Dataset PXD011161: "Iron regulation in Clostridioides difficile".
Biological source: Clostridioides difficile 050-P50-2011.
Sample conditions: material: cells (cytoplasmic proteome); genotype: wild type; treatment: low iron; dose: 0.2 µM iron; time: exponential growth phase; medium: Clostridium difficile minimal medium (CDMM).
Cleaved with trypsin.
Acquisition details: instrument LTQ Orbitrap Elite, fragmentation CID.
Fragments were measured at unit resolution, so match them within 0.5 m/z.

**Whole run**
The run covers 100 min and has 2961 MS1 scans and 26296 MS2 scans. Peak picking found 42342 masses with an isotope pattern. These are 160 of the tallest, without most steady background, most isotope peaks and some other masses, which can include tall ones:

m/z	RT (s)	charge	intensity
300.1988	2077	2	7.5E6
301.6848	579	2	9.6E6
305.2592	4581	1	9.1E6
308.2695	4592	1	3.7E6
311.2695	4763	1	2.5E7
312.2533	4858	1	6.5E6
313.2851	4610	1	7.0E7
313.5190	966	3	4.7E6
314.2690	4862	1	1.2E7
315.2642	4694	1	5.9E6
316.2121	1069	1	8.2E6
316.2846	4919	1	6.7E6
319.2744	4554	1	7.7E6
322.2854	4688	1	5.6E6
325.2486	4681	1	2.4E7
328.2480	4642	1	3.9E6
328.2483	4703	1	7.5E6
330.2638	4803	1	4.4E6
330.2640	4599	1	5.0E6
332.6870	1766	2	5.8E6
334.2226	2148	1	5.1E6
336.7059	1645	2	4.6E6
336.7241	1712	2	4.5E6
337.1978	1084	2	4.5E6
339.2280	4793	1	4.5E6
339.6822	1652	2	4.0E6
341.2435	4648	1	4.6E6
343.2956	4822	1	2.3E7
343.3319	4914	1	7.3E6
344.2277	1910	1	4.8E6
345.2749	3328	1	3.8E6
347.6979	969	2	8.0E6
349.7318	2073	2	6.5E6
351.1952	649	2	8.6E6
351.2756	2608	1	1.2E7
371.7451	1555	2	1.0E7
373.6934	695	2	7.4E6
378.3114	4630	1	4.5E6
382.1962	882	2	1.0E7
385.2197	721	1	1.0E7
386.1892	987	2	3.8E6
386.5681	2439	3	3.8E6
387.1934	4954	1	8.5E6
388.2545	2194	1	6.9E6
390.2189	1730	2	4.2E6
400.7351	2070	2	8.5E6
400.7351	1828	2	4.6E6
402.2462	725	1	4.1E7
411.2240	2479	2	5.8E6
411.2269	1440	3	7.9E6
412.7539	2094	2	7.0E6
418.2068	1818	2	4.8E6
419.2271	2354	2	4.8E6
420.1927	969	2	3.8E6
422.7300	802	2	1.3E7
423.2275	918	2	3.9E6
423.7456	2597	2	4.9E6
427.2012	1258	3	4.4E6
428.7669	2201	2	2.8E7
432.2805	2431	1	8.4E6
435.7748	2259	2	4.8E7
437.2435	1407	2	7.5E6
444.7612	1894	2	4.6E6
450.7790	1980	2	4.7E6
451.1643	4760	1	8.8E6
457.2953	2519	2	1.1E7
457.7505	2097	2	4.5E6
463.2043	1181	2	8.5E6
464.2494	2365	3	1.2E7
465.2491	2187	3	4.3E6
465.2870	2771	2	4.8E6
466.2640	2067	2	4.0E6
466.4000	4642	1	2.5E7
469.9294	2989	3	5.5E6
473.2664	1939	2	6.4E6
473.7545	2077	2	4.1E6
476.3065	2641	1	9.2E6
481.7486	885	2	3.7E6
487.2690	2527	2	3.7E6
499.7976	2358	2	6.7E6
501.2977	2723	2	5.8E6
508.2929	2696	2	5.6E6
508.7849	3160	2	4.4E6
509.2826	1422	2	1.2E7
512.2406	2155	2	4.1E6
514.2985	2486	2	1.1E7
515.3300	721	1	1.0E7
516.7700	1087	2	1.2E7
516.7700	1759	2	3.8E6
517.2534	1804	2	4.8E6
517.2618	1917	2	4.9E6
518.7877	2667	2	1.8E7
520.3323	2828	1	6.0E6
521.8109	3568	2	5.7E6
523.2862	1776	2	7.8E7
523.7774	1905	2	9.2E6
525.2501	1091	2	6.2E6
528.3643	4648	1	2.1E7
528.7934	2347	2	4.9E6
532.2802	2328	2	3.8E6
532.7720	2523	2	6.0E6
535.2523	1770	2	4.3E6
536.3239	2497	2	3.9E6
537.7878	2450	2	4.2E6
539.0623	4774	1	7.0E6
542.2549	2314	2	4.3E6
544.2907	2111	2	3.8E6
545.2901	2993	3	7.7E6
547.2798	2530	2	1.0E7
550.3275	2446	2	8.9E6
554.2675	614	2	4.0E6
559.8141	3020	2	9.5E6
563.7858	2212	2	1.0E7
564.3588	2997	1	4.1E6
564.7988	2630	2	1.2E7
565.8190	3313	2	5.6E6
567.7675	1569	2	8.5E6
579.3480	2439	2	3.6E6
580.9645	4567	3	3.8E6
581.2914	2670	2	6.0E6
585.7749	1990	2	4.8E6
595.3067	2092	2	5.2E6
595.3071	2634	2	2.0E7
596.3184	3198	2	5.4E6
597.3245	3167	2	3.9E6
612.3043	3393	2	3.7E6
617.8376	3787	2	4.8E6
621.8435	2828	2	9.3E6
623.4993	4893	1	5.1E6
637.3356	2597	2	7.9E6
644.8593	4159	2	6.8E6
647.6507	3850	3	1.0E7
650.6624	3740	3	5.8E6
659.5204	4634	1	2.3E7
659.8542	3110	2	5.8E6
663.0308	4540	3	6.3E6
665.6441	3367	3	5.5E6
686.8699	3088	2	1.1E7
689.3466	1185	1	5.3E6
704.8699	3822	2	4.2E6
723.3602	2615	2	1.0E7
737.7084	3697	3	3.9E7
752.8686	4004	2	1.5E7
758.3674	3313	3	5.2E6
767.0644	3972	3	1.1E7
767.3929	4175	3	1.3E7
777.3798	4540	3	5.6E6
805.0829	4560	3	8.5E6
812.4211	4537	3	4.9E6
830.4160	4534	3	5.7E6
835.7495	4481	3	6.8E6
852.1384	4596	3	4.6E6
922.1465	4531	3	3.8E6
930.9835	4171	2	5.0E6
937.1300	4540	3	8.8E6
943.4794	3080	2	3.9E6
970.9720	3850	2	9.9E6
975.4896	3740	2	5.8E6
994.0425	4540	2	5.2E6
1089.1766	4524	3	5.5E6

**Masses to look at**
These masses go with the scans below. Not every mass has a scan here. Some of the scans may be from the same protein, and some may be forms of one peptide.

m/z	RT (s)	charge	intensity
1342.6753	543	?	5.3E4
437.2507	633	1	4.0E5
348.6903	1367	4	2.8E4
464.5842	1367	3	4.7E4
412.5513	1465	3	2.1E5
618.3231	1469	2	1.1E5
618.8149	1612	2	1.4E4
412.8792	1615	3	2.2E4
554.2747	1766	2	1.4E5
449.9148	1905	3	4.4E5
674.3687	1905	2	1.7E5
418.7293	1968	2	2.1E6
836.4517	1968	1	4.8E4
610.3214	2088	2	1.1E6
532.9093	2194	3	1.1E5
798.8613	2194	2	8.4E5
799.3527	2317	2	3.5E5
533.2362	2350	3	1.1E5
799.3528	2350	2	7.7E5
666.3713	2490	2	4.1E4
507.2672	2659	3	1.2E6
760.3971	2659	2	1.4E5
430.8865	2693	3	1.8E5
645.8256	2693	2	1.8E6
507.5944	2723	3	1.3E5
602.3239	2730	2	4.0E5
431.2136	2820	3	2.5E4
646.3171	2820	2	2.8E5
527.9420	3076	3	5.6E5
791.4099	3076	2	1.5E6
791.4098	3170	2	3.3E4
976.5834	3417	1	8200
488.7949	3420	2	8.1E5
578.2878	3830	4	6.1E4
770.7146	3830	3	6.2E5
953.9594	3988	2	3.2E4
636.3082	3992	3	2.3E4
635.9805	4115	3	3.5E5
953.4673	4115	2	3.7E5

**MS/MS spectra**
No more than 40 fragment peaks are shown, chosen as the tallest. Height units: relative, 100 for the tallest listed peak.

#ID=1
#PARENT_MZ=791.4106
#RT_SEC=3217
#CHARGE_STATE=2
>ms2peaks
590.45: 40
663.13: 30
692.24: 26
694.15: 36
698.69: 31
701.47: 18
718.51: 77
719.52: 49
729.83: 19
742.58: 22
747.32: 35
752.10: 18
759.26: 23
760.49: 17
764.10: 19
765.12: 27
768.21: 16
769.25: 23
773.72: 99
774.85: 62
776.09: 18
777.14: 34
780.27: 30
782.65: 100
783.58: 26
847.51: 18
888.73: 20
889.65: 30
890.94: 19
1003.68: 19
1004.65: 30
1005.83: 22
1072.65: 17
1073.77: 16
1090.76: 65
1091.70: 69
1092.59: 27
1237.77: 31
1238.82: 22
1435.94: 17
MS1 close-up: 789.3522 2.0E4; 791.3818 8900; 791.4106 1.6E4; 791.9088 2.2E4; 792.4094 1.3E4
Match: VSASFSDGIQSGSLVK
Match confidence: very high
From: Calcium-binding adhesion protein (CD630_27970, Q183N3)
Interpreted peaks: y6+ = 590.45; y7+ = 718.51; y9+ = 888.73; y10+ = 1003.68; y11+ = 1090.76; y12+ = 1237.77; y13++ = 663.13; y14++ = 698.69; y7-NH3+ = 701.47; y11-H2O+ = 1072.65; parent-H2O++ = 782.65; y12+ M+1 = 1238.82

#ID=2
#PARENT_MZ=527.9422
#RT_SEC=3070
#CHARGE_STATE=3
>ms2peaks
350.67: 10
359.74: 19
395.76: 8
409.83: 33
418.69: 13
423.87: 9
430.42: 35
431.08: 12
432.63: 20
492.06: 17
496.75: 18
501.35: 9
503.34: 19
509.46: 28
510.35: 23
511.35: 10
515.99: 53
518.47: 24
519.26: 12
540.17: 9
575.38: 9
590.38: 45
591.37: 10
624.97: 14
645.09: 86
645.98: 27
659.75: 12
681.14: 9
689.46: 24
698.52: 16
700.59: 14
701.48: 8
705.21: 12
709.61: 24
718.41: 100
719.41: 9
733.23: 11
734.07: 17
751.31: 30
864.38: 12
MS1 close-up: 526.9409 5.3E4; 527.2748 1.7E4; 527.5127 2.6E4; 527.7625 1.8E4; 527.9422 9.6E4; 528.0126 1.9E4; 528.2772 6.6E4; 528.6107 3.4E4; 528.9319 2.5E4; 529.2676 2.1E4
The same neutral mass as scan 1, in a different charge state, but 2 min earlier. Recurring here: scan 1's y6+, y7+ and y14++.
Match: VSASFSDGIQSGSLVK
Match confidence: high
From: Calcium-binding adhesion protein (CD630_27970, Q183N3)
Interpreted peaks: y5+ = 503.34; y6+ = 590.38; y7+ = 718.41; y7++ = 359.74; y14++ = 698.52; b8+ = 751.31; b9+ = 864.38; b9++ = 432.63; b10++ = 496.75; b11++ = 540.17; b9-H2O++ = 423.87; y6+ M+1 = 591.37; y7+ M+1 = 719.41

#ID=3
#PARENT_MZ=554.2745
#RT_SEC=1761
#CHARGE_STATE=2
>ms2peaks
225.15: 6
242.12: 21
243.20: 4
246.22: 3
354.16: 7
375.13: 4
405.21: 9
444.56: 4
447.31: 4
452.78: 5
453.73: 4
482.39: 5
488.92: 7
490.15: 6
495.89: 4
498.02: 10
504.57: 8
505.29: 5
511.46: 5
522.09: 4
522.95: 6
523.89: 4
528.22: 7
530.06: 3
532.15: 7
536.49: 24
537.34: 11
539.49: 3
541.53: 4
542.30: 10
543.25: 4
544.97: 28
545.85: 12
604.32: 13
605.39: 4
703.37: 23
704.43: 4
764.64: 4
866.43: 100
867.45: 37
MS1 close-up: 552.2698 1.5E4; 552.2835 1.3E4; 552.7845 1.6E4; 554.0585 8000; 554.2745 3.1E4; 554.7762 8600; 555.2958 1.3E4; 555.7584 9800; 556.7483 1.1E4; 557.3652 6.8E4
Match: IQYVNDEAR
Match confidence: very high
From: Calcium-binding adhesion protein (CD630_27970, Q183N3)
Interpreted peaks: y2+ = 246.22; y3+ = 375.13; y5+ = 604.32; y6+ = 703.37; y7+ = 866.43; y8++ = 498.02; b2+ = 242.12; b3+ = 405.21; b2-NH3+ = 225.15; y5+ M+1 = 605.39; y6+ M+1 = 704.43; y7+ M+1 = 867.45

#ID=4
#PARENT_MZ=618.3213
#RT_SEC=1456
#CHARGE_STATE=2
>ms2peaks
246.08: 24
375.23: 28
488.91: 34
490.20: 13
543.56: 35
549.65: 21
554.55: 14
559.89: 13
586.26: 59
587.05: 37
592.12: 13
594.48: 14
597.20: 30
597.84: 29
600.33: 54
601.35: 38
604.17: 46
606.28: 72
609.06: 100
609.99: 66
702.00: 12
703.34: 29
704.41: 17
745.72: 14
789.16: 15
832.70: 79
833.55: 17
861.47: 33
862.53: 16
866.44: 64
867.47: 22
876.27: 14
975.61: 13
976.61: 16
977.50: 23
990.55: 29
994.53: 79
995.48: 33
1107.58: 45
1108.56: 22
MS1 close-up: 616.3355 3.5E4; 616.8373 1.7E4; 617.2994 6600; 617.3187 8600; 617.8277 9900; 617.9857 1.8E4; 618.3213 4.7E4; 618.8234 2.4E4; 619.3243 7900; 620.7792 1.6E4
Against scan 3, the neutral mass is about 128.09 Da heavier. Shared peaks include scan 3's y2+, y3+, y5+, y6+ and y7+.
Match: KIQYVNDEAR
Match confidence: very high
From: Calcium-binding adhesion protein (CD630_27970, Q183N3)
Interpreted peaks: y2+ = 246.08; y3+ = 375.23; y4+ = 490.20; y5+ = 604.17; y6+ = 703.34; y7+ = 866.44; y8+ = 994.53; y9+ = 1107.58; y9++ = 554.55; b7+ = 861.47; b8+ = 990.55; y8-NH3+ = 977.50; parent-H2O++ = 609.06; y6+ M+1 = 704.41; b7+ M+1 = 862.53; y7+ M+1 = 867.47; y8+ M+1 = 995.48; y9+ M+1 = 1108.56

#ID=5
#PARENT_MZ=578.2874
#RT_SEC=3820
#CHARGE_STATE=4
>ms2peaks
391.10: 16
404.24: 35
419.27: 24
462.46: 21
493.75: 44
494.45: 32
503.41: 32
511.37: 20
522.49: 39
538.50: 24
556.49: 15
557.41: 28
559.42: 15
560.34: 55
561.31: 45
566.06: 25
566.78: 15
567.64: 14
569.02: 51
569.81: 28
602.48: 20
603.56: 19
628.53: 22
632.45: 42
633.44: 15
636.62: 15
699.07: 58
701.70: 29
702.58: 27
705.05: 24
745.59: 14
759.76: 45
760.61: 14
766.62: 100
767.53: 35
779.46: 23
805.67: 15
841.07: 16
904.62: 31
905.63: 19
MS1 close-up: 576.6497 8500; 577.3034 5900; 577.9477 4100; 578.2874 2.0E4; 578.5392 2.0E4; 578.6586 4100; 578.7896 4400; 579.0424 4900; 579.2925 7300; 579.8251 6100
Match: VVAYDYHLNPTEEFEVGTVK
Match confidence: high
From: Calcium-binding adhesion protein (CD630_27970, Q183N3)
Interpreted peaks: y4+ = 404.24; y5+ = 503.41; y6+ = 632.45; y7+ = 779.46; y18+++ = 705.05; b9++ = 538.50; b13++ = 766.62; b15++ = 904.62; b11-H2O++ = 628.53; y6+ M+1 = 633.44

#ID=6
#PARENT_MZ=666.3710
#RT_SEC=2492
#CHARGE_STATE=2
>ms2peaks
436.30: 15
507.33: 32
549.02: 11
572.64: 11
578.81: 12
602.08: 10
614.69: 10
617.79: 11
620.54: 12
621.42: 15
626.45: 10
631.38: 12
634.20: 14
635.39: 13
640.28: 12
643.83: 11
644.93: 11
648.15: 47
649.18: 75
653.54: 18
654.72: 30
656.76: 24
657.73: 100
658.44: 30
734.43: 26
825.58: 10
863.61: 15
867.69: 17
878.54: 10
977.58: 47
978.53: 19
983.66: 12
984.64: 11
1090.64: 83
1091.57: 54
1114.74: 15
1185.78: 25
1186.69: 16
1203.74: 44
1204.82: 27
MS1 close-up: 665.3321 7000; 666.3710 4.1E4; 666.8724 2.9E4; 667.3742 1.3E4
Match: KILNENIASMAK
Match confidence: very high
From: Calcium-binding adhesion protein (CD630_27970, Q183N3)
Interpreted peaks: y4+ = 436.30; y5+ = 507.33; y6+ = 620.54; y7+ = 734.43; y8+ = 863.61; y9+ = 977.58; y10+ = 1090.64; y11+ = 1203.74; b7+ = 825.58; b9+ = 983.66; b10+ = 1114.74; b11+ = 1185.78; b8-H2O+ = 878.54; parent-H2O++ = 657.73; y9+ M+1 = 978.53; y10+ M+1 = 1091.57; y11+ M+1 = 1204.82

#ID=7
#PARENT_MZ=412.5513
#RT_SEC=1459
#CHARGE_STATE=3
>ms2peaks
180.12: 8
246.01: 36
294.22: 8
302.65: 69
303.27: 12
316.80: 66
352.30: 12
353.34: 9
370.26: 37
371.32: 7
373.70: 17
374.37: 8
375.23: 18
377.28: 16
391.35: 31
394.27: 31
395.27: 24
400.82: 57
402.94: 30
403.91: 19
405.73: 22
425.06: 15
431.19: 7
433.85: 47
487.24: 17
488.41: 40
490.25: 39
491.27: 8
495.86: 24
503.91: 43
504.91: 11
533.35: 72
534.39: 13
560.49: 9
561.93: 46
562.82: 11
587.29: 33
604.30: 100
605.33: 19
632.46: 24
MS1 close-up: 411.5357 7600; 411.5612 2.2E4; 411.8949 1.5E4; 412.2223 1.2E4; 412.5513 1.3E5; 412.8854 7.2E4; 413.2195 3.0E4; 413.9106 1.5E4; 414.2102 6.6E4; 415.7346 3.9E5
The same neutral mass as scan 4, at another charge and at about the same time. Recurring here: that scan's y3+, y4+ and y5+.
Match: KIQYVNDEAR
Match confidence: very high
From: Calcium-binding adhesion protein (CD630_27970, Q183N3)
Interpreted peaks: y3+ = 375.23; y4+ = 490.25; y5+ = 604.30; y5++ = 302.65; y7++ = 433.85; b3+ = 370.26; b4+ = 533.35; b5+ = 632.46; b5++ = 316.80; b6++ = 373.70; b7++ = 431.19; b8++ = 495.86; y6++ or b3-H2O+ = 352.30; b3+ M+1 = 371.32; y4+ M+1 = 491.27; b4+ M+1 = 534.39; y5+ M+1 = 605.33

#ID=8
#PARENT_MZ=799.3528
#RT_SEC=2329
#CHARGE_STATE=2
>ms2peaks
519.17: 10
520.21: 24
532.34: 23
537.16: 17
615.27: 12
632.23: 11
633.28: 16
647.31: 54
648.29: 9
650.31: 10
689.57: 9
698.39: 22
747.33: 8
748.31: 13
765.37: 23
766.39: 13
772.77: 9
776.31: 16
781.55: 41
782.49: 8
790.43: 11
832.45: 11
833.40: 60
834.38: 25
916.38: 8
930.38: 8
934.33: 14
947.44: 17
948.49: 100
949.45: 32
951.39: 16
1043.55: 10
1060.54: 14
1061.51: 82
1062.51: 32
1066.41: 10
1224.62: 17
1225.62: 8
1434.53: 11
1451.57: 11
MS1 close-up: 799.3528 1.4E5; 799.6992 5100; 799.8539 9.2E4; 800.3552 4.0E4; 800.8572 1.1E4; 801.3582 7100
Match: SDGNYLDGEN(deam)GTQVK
Match confidence: very high
From: Calcium-binding adhesion protein (CD630_27970, Q183N3)
Interpreted peaks: y5+ = 532.34; y6+ = 647.31; y7+ = 776.31; y8+ = 833.40; y9+ = 948.49; y10+ = 1061.51; y11+ = 1224.62; y13++ = 698.39; b5+ = 537.16; b6+ = 650.31; b7+ = 765.37; b9+ = 951.39; b10+ = 1066.41; b14+ = 1451.57; y10-H2O+ = 1043.55; b5-H2O+ = 519.17; b5-NH3+ = 520.21; b6-H2O+ = 632.23; b6-NH3+ = 633.28; b7-H2O+ = 747.33; b7-NH3+ = 748.31; b9-NH3+ = 934.33; b14-NH3+ = 1434.53; parent-H2O++ = 790.43; y6+ M+1 = 648.29; b7+ M+1 = 766.39; y8+ M+1 = 834.38; y9+ M+1 = 949.45; y10+ M+1 = 1062.51; y11+ M+1 = 1225.62

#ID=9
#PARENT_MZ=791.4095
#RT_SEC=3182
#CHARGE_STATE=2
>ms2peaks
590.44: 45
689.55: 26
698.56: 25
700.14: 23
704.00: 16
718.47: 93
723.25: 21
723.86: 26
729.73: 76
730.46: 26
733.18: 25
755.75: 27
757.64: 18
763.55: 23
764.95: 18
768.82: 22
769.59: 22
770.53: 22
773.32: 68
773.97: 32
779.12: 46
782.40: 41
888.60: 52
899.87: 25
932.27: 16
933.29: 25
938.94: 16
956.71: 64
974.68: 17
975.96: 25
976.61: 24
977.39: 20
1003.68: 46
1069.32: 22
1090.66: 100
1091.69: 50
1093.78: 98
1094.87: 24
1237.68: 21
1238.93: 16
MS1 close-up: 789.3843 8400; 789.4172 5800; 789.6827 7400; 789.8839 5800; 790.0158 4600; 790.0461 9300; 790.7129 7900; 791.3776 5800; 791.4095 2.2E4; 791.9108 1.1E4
Same neutral mass as scan 2, in a different charge state, but 2 min later. Shared peaks include that scan's y6+, y7+ and y14++.
Match: VSASFSDGIQSGSLVK
Match confidence: high
From: Calcium-binding adhesion protein (CD630_27970, Q183N3)
Interpreted peaks: y6+ = 590.44; y7+ = 718.47; y9+ = 888.60; y10+ = 1003.68; y11+ = 1090.66; y12+ = 1237.68; y14++ = 698.56; parent-H2O++ = 782.40; y11+ M+1 = 1091.69

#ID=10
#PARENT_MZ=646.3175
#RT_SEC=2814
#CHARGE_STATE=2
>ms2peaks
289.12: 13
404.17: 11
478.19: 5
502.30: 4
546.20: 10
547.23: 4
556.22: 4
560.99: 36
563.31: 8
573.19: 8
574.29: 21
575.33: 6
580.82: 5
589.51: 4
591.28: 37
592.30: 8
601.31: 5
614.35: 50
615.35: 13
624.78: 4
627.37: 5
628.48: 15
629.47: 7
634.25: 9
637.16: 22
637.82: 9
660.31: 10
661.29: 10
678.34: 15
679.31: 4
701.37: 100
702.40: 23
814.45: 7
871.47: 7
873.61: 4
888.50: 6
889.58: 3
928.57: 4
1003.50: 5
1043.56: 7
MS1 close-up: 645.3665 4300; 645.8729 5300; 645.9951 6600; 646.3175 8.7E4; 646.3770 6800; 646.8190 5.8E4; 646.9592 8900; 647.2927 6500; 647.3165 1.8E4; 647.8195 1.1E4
Match: FTDNISPLN(deam)NR
Match confidence: very high
From: Calcium-binding adhesion protein (CD630_27970, Q183N3)
Interpreted peaks: y2+ = 289.12; y3+ = 404.17; y5+ = 614.35; y6+ = 701.37; y7+ = 814.45; y8+ = 928.57; y9+ = 1043.56; b4+ = 478.19; b5+ = 591.28; b6+ = 678.34; b8+ = 888.50; b9+ = 1003.50; b5-H2O+ = 573.19; b5-NH3+ = 574.29; b6-H2O+ = 660.31; b8-NH3+ = 871.47; a5+ = 563.31; parent-H2O++ = 637.16; b5-NH3+ M+1 = 575.33; b5+ M+1 = 592.30; y5+ M+1 = 615.35; b6+ M+1 = 679.31; y6+ M+1 = 702.40; b8+ M+1 = 889.58

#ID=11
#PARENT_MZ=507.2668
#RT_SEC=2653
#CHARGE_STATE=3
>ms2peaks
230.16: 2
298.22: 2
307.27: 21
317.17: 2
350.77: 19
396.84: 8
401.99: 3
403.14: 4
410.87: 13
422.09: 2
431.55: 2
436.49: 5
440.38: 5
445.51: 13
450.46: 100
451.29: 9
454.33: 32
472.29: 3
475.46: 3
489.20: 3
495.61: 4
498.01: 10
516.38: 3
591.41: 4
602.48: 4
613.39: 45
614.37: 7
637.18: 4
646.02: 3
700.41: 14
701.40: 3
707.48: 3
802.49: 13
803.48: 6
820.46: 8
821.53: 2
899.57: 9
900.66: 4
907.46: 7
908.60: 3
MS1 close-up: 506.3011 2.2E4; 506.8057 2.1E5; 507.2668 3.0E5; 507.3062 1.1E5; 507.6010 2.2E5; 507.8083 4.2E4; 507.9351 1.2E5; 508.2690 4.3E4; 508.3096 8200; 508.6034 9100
Match: TKFTDNISPLNNR
Match confidence: very high
From: Calcium-binding adhesion protein (CD630_27970, Q183N3)
Interpreted peaks: y3+ = 403.14; y4+ = 516.38; y5+ = 613.39; y5++ = 307.27; y6+ = 700.41; y6++ = 350.77; y11++ = 646.02; b2+ = 230.16; b6+ = 707.48; b7+ = 820.46; b7++ = 410.87; b8+ = 907.46; b8++ = 454.33; b7-H2O+ = 802.49; b8-H2O++ = 445.51; y5+ M+1 = 614.37; y6+ M+1 = 701.40; b7-H2O+ M+1 = 803.48; b7+ M+1 = 821.53; b8+ M+1 = 908.60

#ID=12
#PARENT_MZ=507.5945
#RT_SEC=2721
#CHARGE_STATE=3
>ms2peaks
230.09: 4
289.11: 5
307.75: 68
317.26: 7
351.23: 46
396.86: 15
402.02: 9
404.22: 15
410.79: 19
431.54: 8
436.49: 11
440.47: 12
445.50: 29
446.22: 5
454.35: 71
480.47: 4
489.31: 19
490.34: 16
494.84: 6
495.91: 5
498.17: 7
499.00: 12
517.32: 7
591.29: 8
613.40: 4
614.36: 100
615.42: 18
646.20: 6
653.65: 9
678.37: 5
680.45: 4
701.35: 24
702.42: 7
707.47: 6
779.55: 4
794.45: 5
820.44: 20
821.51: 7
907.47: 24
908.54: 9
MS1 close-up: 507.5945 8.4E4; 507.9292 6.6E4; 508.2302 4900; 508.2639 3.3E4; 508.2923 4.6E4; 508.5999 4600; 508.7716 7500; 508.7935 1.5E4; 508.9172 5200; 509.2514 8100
Compared with scan 11, the neutral mass is about 0.98 Da heavier. Recurring here: that scan's b6+, b7+, b7++, b8+, b8++, y5++, y6++ and y11++.
Match: TKFTDNISPLN(deam)NR
Match confidence: moderate
Lower-ranked matches: TKFTDNISPLNN(deam)R - very low
The fragments leave the site open.
From: Calcium-binding adhesion protein (CD630_27970, Q183N3)
Interpreted peaks for the leading candidate: y2+ = 289.11; y3+ = 404.22; y4+ = 517.32; y5+ = 614.36; y5++ = 307.75; y6+ = 701.35; y6++ = 351.23; y11++ = 646.20; b2+ = 230.09; b6+ = 707.47; b7+ = 820.44; b7++ = 410.79; b8+ = 907.47; b8++ = 454.35; b7-H2O++ = 402.02; b8-H2O++ = 445.50; y5+ M+1 = 615.42; y6+ M+1 = 702.42; b7+ M+1 = 821.51; b8+ M+1 = 908.54

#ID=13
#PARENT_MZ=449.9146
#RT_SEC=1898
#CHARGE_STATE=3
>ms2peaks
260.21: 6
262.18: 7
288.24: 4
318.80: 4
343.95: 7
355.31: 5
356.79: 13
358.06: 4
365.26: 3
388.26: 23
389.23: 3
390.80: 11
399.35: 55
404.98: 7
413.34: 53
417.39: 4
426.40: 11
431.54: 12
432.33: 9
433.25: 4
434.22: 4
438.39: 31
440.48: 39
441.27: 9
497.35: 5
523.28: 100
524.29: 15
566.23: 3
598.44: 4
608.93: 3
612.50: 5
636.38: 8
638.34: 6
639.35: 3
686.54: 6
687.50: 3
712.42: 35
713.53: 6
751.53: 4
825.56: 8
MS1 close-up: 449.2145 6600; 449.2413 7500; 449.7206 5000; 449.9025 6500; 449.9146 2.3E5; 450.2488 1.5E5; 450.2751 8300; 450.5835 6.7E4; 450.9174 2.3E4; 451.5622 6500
Compared with scan 6, the neutral mass is about 15.99 Da heavier. The peaks in common include scan 6's b7+. Moved by the same mass: that scan's y5+ to 523.28, y6+ to 636.38.
Match: KILNENIASM(ox)AK
Match confidence: very high
From: Calcium-binding adhesion protein (CD630_27970, Q183N3)
Interpreted peaks: y3+ = 365.26; y5+ = 523.28; y5++ = 262.18; y6+ = 636.38; y6++ = 318.80; y8++ = 440.48; y9++ = 497.35; b3+ = 355.31; b5+ = 598.44; b6+ = 712.42; b6++ = 356.79; b7+ = 825.56; b7++ = 413.34; y4-H2O+ = 434.22; y8-H2O++ or y8-NH3++ = 431.54; y5+ M+1 = 524.29; b6+ M+1 = 713.53

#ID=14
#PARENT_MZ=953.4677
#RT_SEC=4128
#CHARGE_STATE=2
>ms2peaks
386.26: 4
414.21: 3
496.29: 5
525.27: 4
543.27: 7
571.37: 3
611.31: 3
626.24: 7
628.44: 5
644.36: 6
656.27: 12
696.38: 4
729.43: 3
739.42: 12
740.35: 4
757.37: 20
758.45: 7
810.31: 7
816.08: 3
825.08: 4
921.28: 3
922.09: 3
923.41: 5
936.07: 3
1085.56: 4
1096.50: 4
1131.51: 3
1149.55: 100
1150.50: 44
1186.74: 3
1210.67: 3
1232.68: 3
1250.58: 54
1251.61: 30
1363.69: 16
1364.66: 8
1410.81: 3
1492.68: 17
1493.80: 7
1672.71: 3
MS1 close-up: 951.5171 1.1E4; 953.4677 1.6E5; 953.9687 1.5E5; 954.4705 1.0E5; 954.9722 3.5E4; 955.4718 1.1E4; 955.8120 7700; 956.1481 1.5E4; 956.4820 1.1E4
Match: AWGVEITPELNSIM(ox)DSK
Match confidence: very high
From: Calcium-binding adhesion protein (CD630_27970, Q183N3)
Interpreted peaks: y4+ = 496.29; y6+ = 696.38; y7+ = 810.31; y8+ = 923.41; y10+ = 1149.55; y11+ = 1250.58; y12+ = 1363.69; y13+ = 1492.68; y15++ = 825.08; b4+ = 414.21; b5+ = 543.27; b6+ = 656.27; b7+ = 757.37; b10+ = 1096.50; b11+ = 1210.67; b13+ = 1410.81; b15+ = 1672.71; y10-H2O+ = 1131.51; y11-H2O+ = 1232.68; y15-H2O++ = 816.08; b5-H2O+ = 525.27; b7-H2O+ = 739.42; a4+ = 386.26; a6+ = 628.44; a7+ = 729.43; b7+ M+1 = 758.45; y10+ M+1 = 1150.50; y11+ M+1 = 1251.61; y12+ M+1 = 1364.66; y13+ M+1 = 1493.80

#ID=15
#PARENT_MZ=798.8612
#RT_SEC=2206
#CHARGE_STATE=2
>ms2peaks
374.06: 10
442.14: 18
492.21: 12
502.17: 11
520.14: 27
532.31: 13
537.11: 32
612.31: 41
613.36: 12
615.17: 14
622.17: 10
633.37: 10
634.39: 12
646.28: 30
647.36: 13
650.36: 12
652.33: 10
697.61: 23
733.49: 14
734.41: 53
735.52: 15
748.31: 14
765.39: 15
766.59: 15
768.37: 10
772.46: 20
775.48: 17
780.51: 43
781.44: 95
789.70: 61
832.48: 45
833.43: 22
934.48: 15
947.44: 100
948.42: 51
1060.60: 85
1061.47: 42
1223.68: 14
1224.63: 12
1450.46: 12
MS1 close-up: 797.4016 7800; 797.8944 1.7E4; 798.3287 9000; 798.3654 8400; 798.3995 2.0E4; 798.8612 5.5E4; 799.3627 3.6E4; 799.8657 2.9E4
Against scan 8, the neutral mass is about 0.98 Da lighter. Shared peaks include scan 8's b5+, b6+, b7+ and y5+.
Match: SDGNYLDGENGTQVK
Match confidence: very high
From: Calcium-binding adhesion protein (CD630_27970, Q183N3)
Interpreted peaks: y5+ = 532.31; y6+ = 646.28; y7+ = 775.48; y8+ = 832.48; y9+ = 947.44; y10+ = 1060.60; y11+ = 1223.68; y11++ = 612.31; b4+ = 374.06; b5+ = 537.11; b6+ = 650.36; b7+ = 765.39; b5-NH3+ = 520.14; b6-NH3+ = 633.37; b7-NH3+ = 748.31; b9-NH3+ = 934.48; parent-H2O++ = 789.70; y6+ M+1 = 647.36; y8+ M+1 = 833.43; y9+ M+1 = 948.42; y10+ M+1 = 1061.47; y11+ M+1 = 1224.63

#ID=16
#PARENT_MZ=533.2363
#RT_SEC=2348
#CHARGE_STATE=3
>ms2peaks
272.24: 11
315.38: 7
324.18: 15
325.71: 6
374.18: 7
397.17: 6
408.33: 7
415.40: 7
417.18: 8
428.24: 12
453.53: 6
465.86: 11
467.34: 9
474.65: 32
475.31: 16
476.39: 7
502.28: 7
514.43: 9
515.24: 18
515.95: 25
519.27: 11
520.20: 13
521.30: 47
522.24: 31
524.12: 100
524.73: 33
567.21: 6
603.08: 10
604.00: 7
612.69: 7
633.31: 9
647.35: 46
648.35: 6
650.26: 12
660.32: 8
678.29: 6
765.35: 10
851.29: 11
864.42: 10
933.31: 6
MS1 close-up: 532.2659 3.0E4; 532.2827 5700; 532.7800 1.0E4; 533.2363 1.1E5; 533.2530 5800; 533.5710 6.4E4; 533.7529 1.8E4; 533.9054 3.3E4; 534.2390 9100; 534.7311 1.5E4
The same neutral mass as scan 8, in a different charge state and at about the same time. Recurring here: that scan's b6+, b7+ and y6+.
Match: SDGNYLDGEN(deam)GTQVK
Match confidence: high
From: Calcium-binding adhesion protein (CD630_27970, Q183N3)
Interpreted peaks: y4+ = 475.31; y6+ = 647.35; y6++ = 324.18; y8++ = 417.18; y9++ = 474.65; b6+ = 650.26; b7+ = 765.35; y5-H2O+ = 514.43; y5-NH3+ = 515.24; y8-H2O++ = 408.33; y9-H2O++ = 465.86; b5-H2O+ = 519.27; b5-NH3+ = 520.20; b6-NH3+ = 633.31; b9-H2O+ = 933.31; b9-H2O++ = 467.34; b10-H2O++ = 524.73; y6+ M+1 = 648.35

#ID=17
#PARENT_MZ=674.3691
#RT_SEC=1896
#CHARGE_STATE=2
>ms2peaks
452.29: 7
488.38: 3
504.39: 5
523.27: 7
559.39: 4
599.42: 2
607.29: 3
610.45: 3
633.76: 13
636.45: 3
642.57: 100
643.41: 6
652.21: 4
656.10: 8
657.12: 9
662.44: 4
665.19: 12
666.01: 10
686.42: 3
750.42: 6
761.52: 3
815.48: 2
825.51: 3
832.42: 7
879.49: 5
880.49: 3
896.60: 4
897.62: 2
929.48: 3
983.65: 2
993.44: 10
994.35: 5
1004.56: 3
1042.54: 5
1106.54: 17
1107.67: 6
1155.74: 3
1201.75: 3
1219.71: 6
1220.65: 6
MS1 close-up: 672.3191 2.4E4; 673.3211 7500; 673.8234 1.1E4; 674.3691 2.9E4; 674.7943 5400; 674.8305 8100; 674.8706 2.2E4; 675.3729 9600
The same neutral mass as scan 13, at another charge and at about the same time. Shared peaks include scan 13's b7+, y5+ and y6+.
Match: KILNENIASM(ox)AK
Match confidence: very high
From: Calcium-binding adhesion protein (CD630_27970, Q183N3)
Interpreted peaks: y5+ = 523.27; y6+ = 636.45; y7+ = 750.42; y9+ = 993.44; y10+ = 1106.54; y11+ = 1219.71; y11++ = 610.45; b7+ = 825.51; b8+ = 896.60; b9+ = 983.65; parent-H2O++ = 665.19; b8+ M+1 = 897.62; y9+ M+1 = 994.35; y10+ M+1 = 1107.67

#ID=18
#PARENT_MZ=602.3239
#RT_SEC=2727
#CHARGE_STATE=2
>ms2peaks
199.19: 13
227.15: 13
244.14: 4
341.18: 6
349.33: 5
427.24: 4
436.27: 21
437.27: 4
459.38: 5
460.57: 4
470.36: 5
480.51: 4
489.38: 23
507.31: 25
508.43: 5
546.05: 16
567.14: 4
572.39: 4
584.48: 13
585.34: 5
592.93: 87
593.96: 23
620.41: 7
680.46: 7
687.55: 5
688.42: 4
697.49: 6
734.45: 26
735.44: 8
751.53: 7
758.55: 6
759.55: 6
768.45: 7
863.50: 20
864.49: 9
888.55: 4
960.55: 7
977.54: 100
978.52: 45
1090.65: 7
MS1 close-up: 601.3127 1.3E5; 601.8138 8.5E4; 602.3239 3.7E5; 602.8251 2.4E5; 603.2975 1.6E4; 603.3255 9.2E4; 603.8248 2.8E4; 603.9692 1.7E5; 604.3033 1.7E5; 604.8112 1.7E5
Relative to scan 6, the neutral mass is about 128.09 Da lighter. Shared peaks include that scan's y4+, y5+, y6+, y7+, y8+, y9+ and y10+. Shifted by that mass: that scan's b7+ to 697.49 (b6+ here).
Match: ILNENIASMAK
Match confidence: very high
From: Calcium-binding adhesion protein (CD630_27970, Q183N3)
Interpreted peaks: y3+ = 349.33; y4+ = 436.27; y5+ = 507.31; y6+ = 620.41; y7+ = 734.45; y8+ = 863.50; y9+ = 977.54; y10+ = 1090.65; y10++ = 546.05; b2+ = 227.15; b3+ = 341.18; b4+ = 470.36; b5+ = 584.48; b6+ = 697.49; b7+ = 768.45; y9-NH3+ = 960.55; b6-NH3+ = 680.46; b7-NH3+ = 751.53; a2+ = 199.19; y9++ or y5-H2O+ = 489.38; parent-H2O++ = 592.93; y4+ M+1 = 437.27; y5+ M+1 = 508.43; b5+ M+1 = 585.34; y7+ M+1 = 735.44; y8+ M+1 = 864.49; y9+ M+1 = 978.52

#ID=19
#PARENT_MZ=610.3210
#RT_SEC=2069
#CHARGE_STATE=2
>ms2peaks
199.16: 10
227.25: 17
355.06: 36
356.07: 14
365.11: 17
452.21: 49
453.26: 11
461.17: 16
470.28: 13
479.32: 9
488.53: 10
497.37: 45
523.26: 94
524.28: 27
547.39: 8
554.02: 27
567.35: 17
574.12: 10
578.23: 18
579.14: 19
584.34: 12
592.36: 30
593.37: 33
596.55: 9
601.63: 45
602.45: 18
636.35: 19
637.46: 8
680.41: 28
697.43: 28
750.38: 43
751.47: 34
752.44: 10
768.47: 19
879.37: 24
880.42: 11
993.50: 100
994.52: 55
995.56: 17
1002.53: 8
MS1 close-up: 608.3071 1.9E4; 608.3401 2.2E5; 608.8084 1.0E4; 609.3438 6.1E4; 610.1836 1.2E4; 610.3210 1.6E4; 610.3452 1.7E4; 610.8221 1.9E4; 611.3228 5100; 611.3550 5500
Relative to scan 18, this peptide measures about 15.99 Da heavier. Shared peaks include scan 18's b2+, b4+, b5+, b6+ and b7+. Moved by the same mass: scan 18's y3+ to 365.11, y4+ to 452.21, y5+ to 523.26, y6+ to 636.35, y7+ to 750.38.
Match: ILNENIASM(ox)AK
Match confidence: very high
From: Calcium-binding adhesion protein (CD630_27970, Q183N3)
Interpreted peaks: y3+ = 365.11; y4+ = 452.21; y5+ = 523.26; y6+ = 636.35; y7+ = 750.38; y8+ = 879.37; y9+ = 993.50; y9++ = 497.37; y10++ = 554.02; b2+ = 227.25; b4+ = 470.28; b5+ = 584.34; b6+ = 697.43; b7+ = 768.47; b9+ = 1002.53; b5-NH3+ = 567.35; b6-NH3+ = 680.41; a2+ = 199.16; parent-H2O++ = 601.63; y5+ M+1 = 524.28; y6+ M+1 = 637.46; y8+ M+1 = 880.42; y9+ M+1 = 994.52

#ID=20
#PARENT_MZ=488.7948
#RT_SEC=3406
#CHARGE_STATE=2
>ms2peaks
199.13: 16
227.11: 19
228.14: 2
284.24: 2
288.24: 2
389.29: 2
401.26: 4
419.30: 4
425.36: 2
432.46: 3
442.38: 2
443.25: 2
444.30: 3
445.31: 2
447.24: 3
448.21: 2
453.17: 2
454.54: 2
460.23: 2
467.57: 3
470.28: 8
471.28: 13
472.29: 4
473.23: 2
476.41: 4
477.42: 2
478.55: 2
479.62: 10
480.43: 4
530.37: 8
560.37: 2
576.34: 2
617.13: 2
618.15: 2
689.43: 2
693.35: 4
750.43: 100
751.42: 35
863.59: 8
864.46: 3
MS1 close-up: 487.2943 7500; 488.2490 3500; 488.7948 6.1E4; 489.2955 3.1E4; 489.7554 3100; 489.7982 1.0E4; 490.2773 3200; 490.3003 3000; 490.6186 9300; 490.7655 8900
Match: ILGYEIIR
Match confidence: very high
From: Calcium-binding adhesion protein (CD630_27970, Q183N3)
Interpreted peaks: y2+ = 288.24; y3+ = 401.26; y4+ = 530.37; y5+ = 693.35; y6+ = 750.43; y7+ = 863.59; y7++ = 432.46; b2+ = 227.11; b3+ = 284.24; b4+ = 447.24; b5+ = 576.34; b6+ = 689.43; a2+ = 199.13; a4+ = 419.30; parent-H2O++ = 479.62; y6+ M+1 = 751.42; y7+ M+1 = 864.46

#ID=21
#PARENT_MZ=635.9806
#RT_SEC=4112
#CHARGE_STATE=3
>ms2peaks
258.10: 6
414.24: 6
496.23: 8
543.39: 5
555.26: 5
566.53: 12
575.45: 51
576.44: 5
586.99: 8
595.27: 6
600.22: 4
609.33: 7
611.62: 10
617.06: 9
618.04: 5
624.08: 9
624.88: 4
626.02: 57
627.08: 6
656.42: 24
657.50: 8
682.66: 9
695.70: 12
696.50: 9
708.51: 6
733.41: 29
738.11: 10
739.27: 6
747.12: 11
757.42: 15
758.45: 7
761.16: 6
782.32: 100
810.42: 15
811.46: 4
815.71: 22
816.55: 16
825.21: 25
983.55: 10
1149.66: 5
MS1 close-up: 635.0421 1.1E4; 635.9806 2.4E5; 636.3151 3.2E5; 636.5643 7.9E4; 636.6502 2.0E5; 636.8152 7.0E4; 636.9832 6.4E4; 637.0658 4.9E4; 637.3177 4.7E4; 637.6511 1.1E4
The same neutral mass as scan 14, in a different charge state and at about the same time. Shared peaks include that scan's b4+, b5+, b6+, b7+, y4+, y7+, y10+ and y15++.
Match: AWGVEITPELNSIM(ox)DSK
Match confidence: very high
From: Calcium-binding adhesion protein (CD630_27970, Q183N3)
Interpreted peaks: y4+ = 496.23; y5+ = 609.33; y7+ = 810.42; y10+ = 1149.66; y10++ = 575.45; y11++ = 626.02; y12++ = 682.66; y13++ = 747.12; y15++ = 825.21; b2+ = 258.10; b4+ = 414.24; b5+ = 543.39; b6+ = 656.42; b7+ = 757.42; b9+ = 983.55; y10-H2O++ = 566.53; y11-H2O++ = 617.06; y13-H2O++ = 738.11; b6+ M+1 = 657.50; b7+ M+1 = 758.45; y7+ M+1 = 811.46

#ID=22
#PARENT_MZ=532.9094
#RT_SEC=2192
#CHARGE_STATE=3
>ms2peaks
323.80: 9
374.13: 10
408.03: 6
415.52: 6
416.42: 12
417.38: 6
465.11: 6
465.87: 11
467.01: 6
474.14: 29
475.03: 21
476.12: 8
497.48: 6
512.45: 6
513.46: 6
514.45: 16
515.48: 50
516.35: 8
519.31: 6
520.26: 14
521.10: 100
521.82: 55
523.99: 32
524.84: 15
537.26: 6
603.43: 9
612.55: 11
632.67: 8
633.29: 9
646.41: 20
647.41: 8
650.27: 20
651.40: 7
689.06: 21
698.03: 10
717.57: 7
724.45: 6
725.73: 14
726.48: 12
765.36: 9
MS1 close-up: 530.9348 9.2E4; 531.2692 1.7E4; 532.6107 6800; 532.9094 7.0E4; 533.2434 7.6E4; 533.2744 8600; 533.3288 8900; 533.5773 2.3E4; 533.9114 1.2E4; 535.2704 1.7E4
Same neutral mass as scan 15, in a different charge state and at about the same time. Shared peaks include that scan's b5+, b6+, b7+ and y6+.
Match: SDGNYLDGENGTQVK
Match confidence: very high
From: Calcium-binding adhesion protein (CD630_27970, Q183N3)
Interpreted peaks: y6+ = 646.41; y6++ = 323.80; y9++ = 474.14; y13++ = 698.03; b5+ = 537.26; b6+ = 650.27; b7+ = 765.36; b14++ = 725.73; y10-H2O++ = 521.82; b5-H2O+ = 519.31; b5-NH3+ = 520.26; b6-NH3+ = 633.29; b4+ or y3+ = 374.13; b12-H2O++ or y11-H2O++ = 603.43; y11++ or b12++ = 612.55; y6+ M+1 = 647.41; b6+ M+1 = 651.40

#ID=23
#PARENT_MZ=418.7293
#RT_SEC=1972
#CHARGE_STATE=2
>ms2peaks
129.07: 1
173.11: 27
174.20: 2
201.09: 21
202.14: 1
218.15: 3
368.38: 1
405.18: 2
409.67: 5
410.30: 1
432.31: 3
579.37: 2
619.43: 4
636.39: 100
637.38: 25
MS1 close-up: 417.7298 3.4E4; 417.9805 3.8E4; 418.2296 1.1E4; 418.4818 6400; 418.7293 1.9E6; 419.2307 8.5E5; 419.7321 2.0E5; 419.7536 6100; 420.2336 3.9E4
Match: TVGFVDAK
Match confidence: very high
From: Calcium-binding adhesion protein (CD630_27970, Q183N3)
Interpreted peaks: y2+ = 218.15; y4+ = 432.31; y6+ = 636.39; b2+ = 201.09; b4+ = 405.18; a2+ = 173.11; parent-H2O++ = 409.67; y6+ M+1 = 637.38

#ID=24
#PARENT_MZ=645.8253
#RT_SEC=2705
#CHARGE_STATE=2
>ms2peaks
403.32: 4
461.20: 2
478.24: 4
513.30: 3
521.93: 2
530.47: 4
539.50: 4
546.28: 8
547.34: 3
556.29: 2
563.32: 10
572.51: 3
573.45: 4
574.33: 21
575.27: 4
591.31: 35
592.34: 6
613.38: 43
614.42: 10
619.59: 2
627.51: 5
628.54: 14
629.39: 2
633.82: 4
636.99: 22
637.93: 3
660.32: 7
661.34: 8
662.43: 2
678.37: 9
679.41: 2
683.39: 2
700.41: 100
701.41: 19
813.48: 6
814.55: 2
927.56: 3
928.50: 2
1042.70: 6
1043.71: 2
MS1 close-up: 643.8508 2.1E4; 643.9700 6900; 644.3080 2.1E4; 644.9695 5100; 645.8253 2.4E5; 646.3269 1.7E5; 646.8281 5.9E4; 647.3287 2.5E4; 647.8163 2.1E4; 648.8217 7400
Against scan 10, the neutral mass is about 0.98 Da lighter. Shared peaks include scan 10's b4+, b5+ and b6+.
Match: FTDNISPLNNR
Match confidence: very high
From: Calcium-binding adhesion protein (CD630_27970, Q183N3)
Interpreted peaks: y3+ = 403.32; y5+ = 613.38; y6+ = 700.41; y7+ = 813.48; y8+ = 927.56; y9+ = 1042.70; y10++ = 572.51; b4+ = 478.24; b5+ = 591.31; b6+ = 678.37; y6-NH3+ = 683.39; b4-NH3+ = 461.20; b5-H2O+ = 573.45; b5-NH3+ = 574.33; b6-H2O+ = 660.32; b6-NH3+ = 661.34; a5+ or y10-H2O++ = 563.32; parent-H2O++ = 636.99; b5-NH3+ M+1 = 575.27; b5+ M+1 = 592.34; y5+ M+1 = 614.42; b6-NH3+ M+1 = 662.43; b6+ M+1 = 679.41; y6+ M+1 = 701.41; y7+ M+1 = 814.55; y8+ M+1 = 928.50; y9+ M+1 = 1043.71

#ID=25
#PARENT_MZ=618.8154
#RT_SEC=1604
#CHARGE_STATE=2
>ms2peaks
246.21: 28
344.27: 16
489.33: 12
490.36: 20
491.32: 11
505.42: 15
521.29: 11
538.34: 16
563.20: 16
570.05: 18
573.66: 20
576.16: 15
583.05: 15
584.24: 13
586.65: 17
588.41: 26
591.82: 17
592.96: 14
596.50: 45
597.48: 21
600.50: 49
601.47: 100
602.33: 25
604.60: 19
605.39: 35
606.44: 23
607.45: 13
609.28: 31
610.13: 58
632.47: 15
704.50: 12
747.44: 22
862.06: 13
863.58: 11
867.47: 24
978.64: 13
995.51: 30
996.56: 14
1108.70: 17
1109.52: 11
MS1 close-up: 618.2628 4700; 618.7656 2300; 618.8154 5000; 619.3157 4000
Match: KIQYVN(deam)DEAR
Match confidence: very high
From: Calcium-binding adhesion protein (CD630_27970, Q183N3)
Interpreted peaks: y2+ = 246.21; y4+ = 490.36; y5+ = 605.39; y6+ = 704.50; y7+ = 867.47; y8+ = 995.51; y9+ = 1108.70; b5+ = 632.47; b6+ = 747.44; a4+ = 505.42; parent-H2O++ = 610.13; y8+ M+1 = 996.56; y9+ M+1 = 1109.52

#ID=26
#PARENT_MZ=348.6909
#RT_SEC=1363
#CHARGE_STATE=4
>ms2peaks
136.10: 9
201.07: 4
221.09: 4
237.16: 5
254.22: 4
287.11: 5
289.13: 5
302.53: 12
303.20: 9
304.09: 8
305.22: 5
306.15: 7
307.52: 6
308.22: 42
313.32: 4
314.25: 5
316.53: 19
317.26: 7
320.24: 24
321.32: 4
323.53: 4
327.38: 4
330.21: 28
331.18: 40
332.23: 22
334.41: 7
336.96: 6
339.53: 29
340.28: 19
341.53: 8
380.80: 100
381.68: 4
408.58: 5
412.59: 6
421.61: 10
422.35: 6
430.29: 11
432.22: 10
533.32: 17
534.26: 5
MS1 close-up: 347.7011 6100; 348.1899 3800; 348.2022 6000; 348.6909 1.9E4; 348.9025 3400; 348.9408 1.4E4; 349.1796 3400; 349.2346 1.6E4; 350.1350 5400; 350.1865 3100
Compared with scan 7, the neutral mass is about 156.10 Da heavier. The peaks in common include scan 7's b4+ and b5++. Moved by the same mass, divided by the ion's charge: scan 7's y5++ to 380.80 (y6++ here).
Match: KIQYVNDEARR
Match confidence: high
From: Calcium-binding adhesion protein (CD630_27970, Q183N3)
Interpreted peaks: y2+ = 331.18; y6++ = 380.80; y7++ = 430.29; b4+ = 533.32; b5++ = 316.53; immonium Y = 136.10; b4+ M+1 = 534.26

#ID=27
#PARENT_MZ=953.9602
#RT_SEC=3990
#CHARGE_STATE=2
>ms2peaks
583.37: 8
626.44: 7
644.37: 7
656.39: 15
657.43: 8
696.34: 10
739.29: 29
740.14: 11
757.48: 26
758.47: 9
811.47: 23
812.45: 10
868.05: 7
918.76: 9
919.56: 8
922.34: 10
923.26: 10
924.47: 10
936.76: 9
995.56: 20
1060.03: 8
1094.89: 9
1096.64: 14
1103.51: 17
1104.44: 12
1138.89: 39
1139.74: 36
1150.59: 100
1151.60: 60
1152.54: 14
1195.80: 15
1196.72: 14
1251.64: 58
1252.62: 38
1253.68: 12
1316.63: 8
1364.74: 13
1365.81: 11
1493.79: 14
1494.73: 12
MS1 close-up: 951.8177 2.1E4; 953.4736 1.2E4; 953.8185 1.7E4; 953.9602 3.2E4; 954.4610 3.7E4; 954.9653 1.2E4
Compared with scan 14, this peptide measures about 0.98 Da heavier. The peaks in common include scan 14's b6+, b7+, b10+ and y6+.
Match: AWGVEITPELN(deam)SIM(ox)DSK
Match confidence: very high
From: Calcium-binding adhesion protein (CD630_27970, Q183N3)
Interpreted peaks: y6+ = 696.34; y7+ = 811.47; y8+ = 924.47; y10+ = 1150.59; y11+ = 1251.64; y11++ = 626.44; y12+ = 1364.74; y13+ = 1493.79; y16++ = 918.76; b6+ = 656.39; b7+ = 757.48; b10+ = 1096.64; b6+ M+1 = 657.43; b7+ M+1 = 758.47; y7+ M+1 = 812.45; y10+ M+1 = 1151.60; y11+ M+1 = 1252.62; y12+ M+1 = 1365.81; y13+ M+1 = 1494.73

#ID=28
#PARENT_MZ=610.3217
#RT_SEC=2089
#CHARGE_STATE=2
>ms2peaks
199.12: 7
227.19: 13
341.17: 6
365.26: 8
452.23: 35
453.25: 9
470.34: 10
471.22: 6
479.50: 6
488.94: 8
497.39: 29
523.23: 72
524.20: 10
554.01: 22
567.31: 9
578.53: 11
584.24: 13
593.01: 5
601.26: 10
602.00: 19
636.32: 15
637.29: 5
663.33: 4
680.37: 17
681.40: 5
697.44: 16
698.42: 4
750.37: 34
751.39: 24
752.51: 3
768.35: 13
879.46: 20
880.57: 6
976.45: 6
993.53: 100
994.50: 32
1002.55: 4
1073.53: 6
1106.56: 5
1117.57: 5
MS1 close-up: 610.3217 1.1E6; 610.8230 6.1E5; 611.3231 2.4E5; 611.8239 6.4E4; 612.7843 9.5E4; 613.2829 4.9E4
The same precursor as scan 19 and at about the same time. The peaks in common include scan 19's y4+, y5+, y6+, y7+, y8+, y9+, y9++ and y10++.
Match: ILNENIASM(ox)AK
Match confidence: very high
From: Calcium-binding adhesion protein (CD630_27970, Q183N3)
Interpreted peaks: y3+ = 365.26; y4+ = 452.23; y5+ = 523.23; y6+ = 636.32; y7+ = 750.37; y8+ = 879.46; y9+ = 993.53; y9++ = 497.39; y10+ = 1106.56; y10++ = 554.01; b2+ = 227.19; b3+ = 341.17; b4+ = 470.34; b5+ = 584.24; b6+ = 697.44; b7+ = 768.35; b9+ = 1002.55; b10+ = 1073.53; y9-NH3+ = 976.45; b5-NH3+ = 567.31; b6-NH3+ = 680.37; a2+ = 199.12; parent-H2O++ = 601.26; y5+ M+1 = 524.20; y6+ M+1 = 637.29; b6-NH3+ M+1 = 681.40; b6+ M+1 = 698.42; y8+ M+1 = 880.57; y9+ M+1 = 994.50

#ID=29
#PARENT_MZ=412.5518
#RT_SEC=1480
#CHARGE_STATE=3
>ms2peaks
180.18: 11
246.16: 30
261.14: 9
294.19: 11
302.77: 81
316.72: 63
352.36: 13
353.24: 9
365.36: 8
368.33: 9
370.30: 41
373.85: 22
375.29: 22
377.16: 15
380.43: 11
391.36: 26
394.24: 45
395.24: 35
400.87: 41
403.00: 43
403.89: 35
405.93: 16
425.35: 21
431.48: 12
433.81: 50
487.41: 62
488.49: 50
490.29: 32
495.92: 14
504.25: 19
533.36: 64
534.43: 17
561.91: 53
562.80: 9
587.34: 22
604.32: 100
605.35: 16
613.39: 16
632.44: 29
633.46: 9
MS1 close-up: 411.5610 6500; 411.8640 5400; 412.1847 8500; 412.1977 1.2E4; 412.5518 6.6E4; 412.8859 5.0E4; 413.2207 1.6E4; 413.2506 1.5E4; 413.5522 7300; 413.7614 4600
Same precursor as scan 7 and at about the same time. Shared peaks include that scan's b6++, b7++, b8++, y3+, y4+, y5+, y5++ and y7++.
Match: KIQYVNDEAR
Match confidence: very high
From: Calcium-binding adhesion protein (CD630_27970, Q183N3)
Interpreted peaks: y2+ = 246.16; y3+ = 375.29; y4+ = 490.29; y5+ = 604.32; y5++ = 302.77; y7++ = 433.81; b3+ = 370.30; b4+ = 533.36; b5+ = 632.44; b5++ = 316.72; b6++ = 373.85; b7++ = 431.48; b8++ = 495.92; y5-NH3+ = 587.34; y6++ or b3-H2O+ = 352.36; b4+ M+1 = 534.43; y5+ M+1 = 605.35; b5+ M+1 = 633.46

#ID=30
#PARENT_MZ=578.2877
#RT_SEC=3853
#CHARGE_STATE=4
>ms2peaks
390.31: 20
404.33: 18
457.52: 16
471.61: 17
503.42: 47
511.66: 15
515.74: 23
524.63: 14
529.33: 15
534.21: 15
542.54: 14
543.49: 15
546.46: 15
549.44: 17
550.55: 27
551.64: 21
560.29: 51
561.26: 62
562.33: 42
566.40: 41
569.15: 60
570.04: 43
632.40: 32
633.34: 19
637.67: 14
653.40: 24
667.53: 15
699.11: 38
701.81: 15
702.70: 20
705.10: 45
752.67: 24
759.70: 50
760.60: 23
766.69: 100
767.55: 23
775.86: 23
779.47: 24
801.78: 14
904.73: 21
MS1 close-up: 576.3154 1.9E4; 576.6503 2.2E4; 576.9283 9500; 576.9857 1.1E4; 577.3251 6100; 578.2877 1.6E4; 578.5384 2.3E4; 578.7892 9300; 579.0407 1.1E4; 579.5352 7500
Same precursor as scan 5. Recurring here: scan 5's b13++, b15++, y4+, y5+, y6+, y7+ and y18+++.
Match: VVAYDYHLNPTEEFEVGTVK
Match confidence: high
From: Calcium-binding adhesion protein (CD630_27970, Q183N3)
Interpreted peaks: y4+ = 404.33; y5+ = 503.42; y6+ = 632.40; y7+ = 779.47; y7++ = 390.31; y14+++ = 534.21; y18+++ = 705.10; b11++ = 637.67; b12++ = 701.81; b13++ = 766.69; b15++ = 904.73

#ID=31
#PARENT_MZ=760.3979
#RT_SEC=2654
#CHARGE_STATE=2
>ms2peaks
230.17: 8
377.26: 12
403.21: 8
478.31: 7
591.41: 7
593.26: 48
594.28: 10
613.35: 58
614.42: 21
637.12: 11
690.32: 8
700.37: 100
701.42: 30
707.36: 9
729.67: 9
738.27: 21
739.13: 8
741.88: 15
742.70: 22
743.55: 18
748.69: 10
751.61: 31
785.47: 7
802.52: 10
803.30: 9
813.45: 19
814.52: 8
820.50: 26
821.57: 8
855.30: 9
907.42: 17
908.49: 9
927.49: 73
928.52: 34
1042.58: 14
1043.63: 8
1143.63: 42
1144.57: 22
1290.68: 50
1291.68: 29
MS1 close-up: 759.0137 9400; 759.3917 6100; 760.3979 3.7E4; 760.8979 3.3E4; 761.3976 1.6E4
Same neutral mass as scan 11, in a different charge state and at about the same time. Recurring here: that scan's b2+, b6+, b7+, b8+, y3+, y5+ and y6+.
Match: TKFTDNISPLNNR
Match confidence: very high
From: Calcium-binding adhesion protein (CD630_27970, Q183N3)
Interpreted peaks: y3+ = 403.21; y5+ = 613.35; y6+ = 700.37; y7+ = 813.45; y8+ = 927.49; y9+ = 1042.58; y10+ = 1143.63; y11+ = 1290.68; b2+ = 230.17; b3+ = 377.26; b4+ = 478.31; b5+ = 593.26; b6+ = 707.36; b7+ = 820.50; b8+ = 907.42; b6-NH3+ = 690.32; parent-H2O++ = 751.61; b5+ M+1 = 594.28; y5+ M+1 = 614.42; y6+ M+1 = 701.42; y7+ M+1 = 814.52; b7+ M+1 = 821.57; b8+ M+1 = 908.49; y8+ M+1 = 928.52; y9+ M+1 = 1043.63; y10+ M+1 = 1144.57; y11+ M+1 = 1291.68

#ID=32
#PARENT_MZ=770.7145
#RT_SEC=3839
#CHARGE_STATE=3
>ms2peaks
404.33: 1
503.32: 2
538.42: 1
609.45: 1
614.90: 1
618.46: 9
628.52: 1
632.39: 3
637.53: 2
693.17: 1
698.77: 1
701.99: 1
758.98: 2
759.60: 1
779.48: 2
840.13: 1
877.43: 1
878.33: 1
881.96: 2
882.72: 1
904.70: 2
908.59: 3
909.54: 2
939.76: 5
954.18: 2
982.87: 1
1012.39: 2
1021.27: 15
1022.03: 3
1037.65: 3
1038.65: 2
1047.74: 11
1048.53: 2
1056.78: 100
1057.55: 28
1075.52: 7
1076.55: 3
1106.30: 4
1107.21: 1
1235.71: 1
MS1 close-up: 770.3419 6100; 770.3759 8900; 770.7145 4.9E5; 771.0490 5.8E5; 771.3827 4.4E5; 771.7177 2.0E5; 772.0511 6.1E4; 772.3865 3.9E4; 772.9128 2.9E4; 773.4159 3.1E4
The same neutral mass as scan 30, at another charge and at about the same time. The peaks in common include that scan's b11++, b15++ and y6+.
Match: VVAYDYHLNPTEEFEVGTVK
Match confidence: very high
From: Calcium-binding adhesion protein (CD630_27970, Q183N3)
Interpreted peaks: y6+ = 632.39; y8+ = 908.59; y9+ = 1037.65; y11++ = 618.46; y15++ = 881.96; y16++ = 939.76; y17++ = 1021.27; y18++ = 1056.78; y19++ = 1106.30; b9+ = 1075.52; b11++ = 637.53; b15++ = 904.70; y18-H2O++ = 1047.74; y8+ M+1 = 909.54; y9+ M+1 = 1038.65; b9+ M+1 = 1076.55

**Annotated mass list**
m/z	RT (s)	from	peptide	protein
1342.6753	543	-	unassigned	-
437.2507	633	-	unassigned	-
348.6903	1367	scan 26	KIQYVNDEARR	Calcium-binding adhesion protein (Q183N3)
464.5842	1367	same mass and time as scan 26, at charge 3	KIQYVNDEARR	Calcium-binding adhesion protein (Q183N3)
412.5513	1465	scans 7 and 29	KIQYVNDEAR	Calcium-binding adhesion protein (Q183N3)
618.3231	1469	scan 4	KIQYVNDEAR	Calcium-binding adhesion protein (Q183N3)
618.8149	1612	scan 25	KIQYVN(deam)DEAR	Calcium-binding adhesion protein (Q183N3)
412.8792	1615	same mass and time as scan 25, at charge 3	KIQYVN(deam)DEAR	Calcium-binding adhesion protein (Q183N3)
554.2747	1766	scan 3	IQYVNDEAR	Calcium-binding adhesion protein (Q183N3)
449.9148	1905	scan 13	KILNENIASM(ox)AK	Calcium-binding adhesion protein (Q183N3)
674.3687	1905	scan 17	KILNENIASM(ox)AK	Calcium-binding adhesion protein (Q183N3)
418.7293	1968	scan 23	TVGFVDAK	Calcium-binding adhesion protein (Q183N3)
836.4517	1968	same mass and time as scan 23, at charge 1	TVGFVDAK	Calcium-binding adhesion protein (Q183N3)
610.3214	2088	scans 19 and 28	ILNENIASM(ox)AK	Calcium-binding adhesion protein (Q183N3)
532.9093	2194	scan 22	SDGNYLDGENGTQVK	Calcium-binding adhesion protein (Q183N3)
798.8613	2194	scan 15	SDGNYLDGENGTQVK	Calcium-binding adhesion protein (Q183N3)
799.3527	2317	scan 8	SDGNYLDGEN(deam)GTQVK	Calcium-binding adhesion protein (Q183N3)
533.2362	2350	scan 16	SDGNYLDGEN(deam)GTQVK	Calcium-binding adhesion protein (Q183N3)
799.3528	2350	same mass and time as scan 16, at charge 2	SDGNYLDGEN(deam)GTQVK	Calcium-binding adhesion protein (Q183N3)
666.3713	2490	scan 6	KILNENIASMAK	Calcium-binding adhesion protein (Q183N3)
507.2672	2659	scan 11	TKFTDNISPLNNR	Calcium-binding adhesion protein (Q183N3)
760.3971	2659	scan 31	TKFTDNISPLNNR	Calcium-binding adhesion protein (Q183N3)
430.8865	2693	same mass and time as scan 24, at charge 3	FTDNISPLNNR	Calcium-binding adhesion protein (Q183N3)
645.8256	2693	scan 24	FTDNISPLNNR	Calcium-binding adhesion protein (Q183N3)
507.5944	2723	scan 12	TKFTDNISPLN(deam)NR (site uncertain)	Calcium-binding adhesion protein (Q183N3)
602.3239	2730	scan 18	ILNENIASMAK	Calcium-binding adhesion protein (Q183N3)
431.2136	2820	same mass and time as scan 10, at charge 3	FTDNISPLN(deam)NR	Calcium-binding adhesion protein (Q183N3)
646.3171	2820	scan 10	FTDNISPLN(deam)NR	Calcium-binding adhesion protein (Q183N3)
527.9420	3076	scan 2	VSASFSDGIQSGSLVK	Calcium-binding adhesion protein (Q183N3)
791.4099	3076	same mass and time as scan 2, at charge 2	VSASFSDGIQSGSLVK	Calcium-binding adhesion protein (Q183N3)
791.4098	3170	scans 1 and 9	VSASFSDGIQSGSLVK	Calcium-binding adhesion protein (Q183N3)
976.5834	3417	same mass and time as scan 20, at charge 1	ILGYEIIR	Calcium-binding adhesion protein (Q183N3)
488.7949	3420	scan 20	ILGYEIIR	Calcium-binding adhesion protein (Q183N3)
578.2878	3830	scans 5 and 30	VVAYDYHLNPTEEFEVGTVK	Calcium-binding adhesion protein (Q183N3)
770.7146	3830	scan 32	VVAYDYHLNPTEEFEVGTVK	Calcium-binding adhesion protein (Q183N3)
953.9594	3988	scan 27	AWGVEITPELN(deam)SIM(ox)DSK	Calcium-binding adhesion protein (Q183N3)
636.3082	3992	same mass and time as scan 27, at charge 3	AWGVEITPELN(deam)SIM(ox)DSK	Calcium-binding adhesion protein (Q183N3)
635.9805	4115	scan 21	AWGVEITPELNSIM(ox)DSK	Calcium-binding adhesion protein (Q183N3)
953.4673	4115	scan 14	AWGVEITPELNSIM(ox)DSK	Calcium-binding adhesion protein (Q183N3)

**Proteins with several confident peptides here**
- Scans 1, 2, 3, 4, 5, 6, 7, 8, 9, 10, 11, 12, 13, 14, 15, 16, 17, 18, 19, 20, 21, 22, 23, 24, 25, 26, 27, 28, 29, 30, 31 and 32: 13 peptides of Calcium-binding adhesion protein (CD630_27970, Q183N3). These scans cover residues 1437-1453, 1461-1483, 1487-1502, 1519-1541, 1544-1551, 1556-1568 and 1574-1593 of its 1987 residues.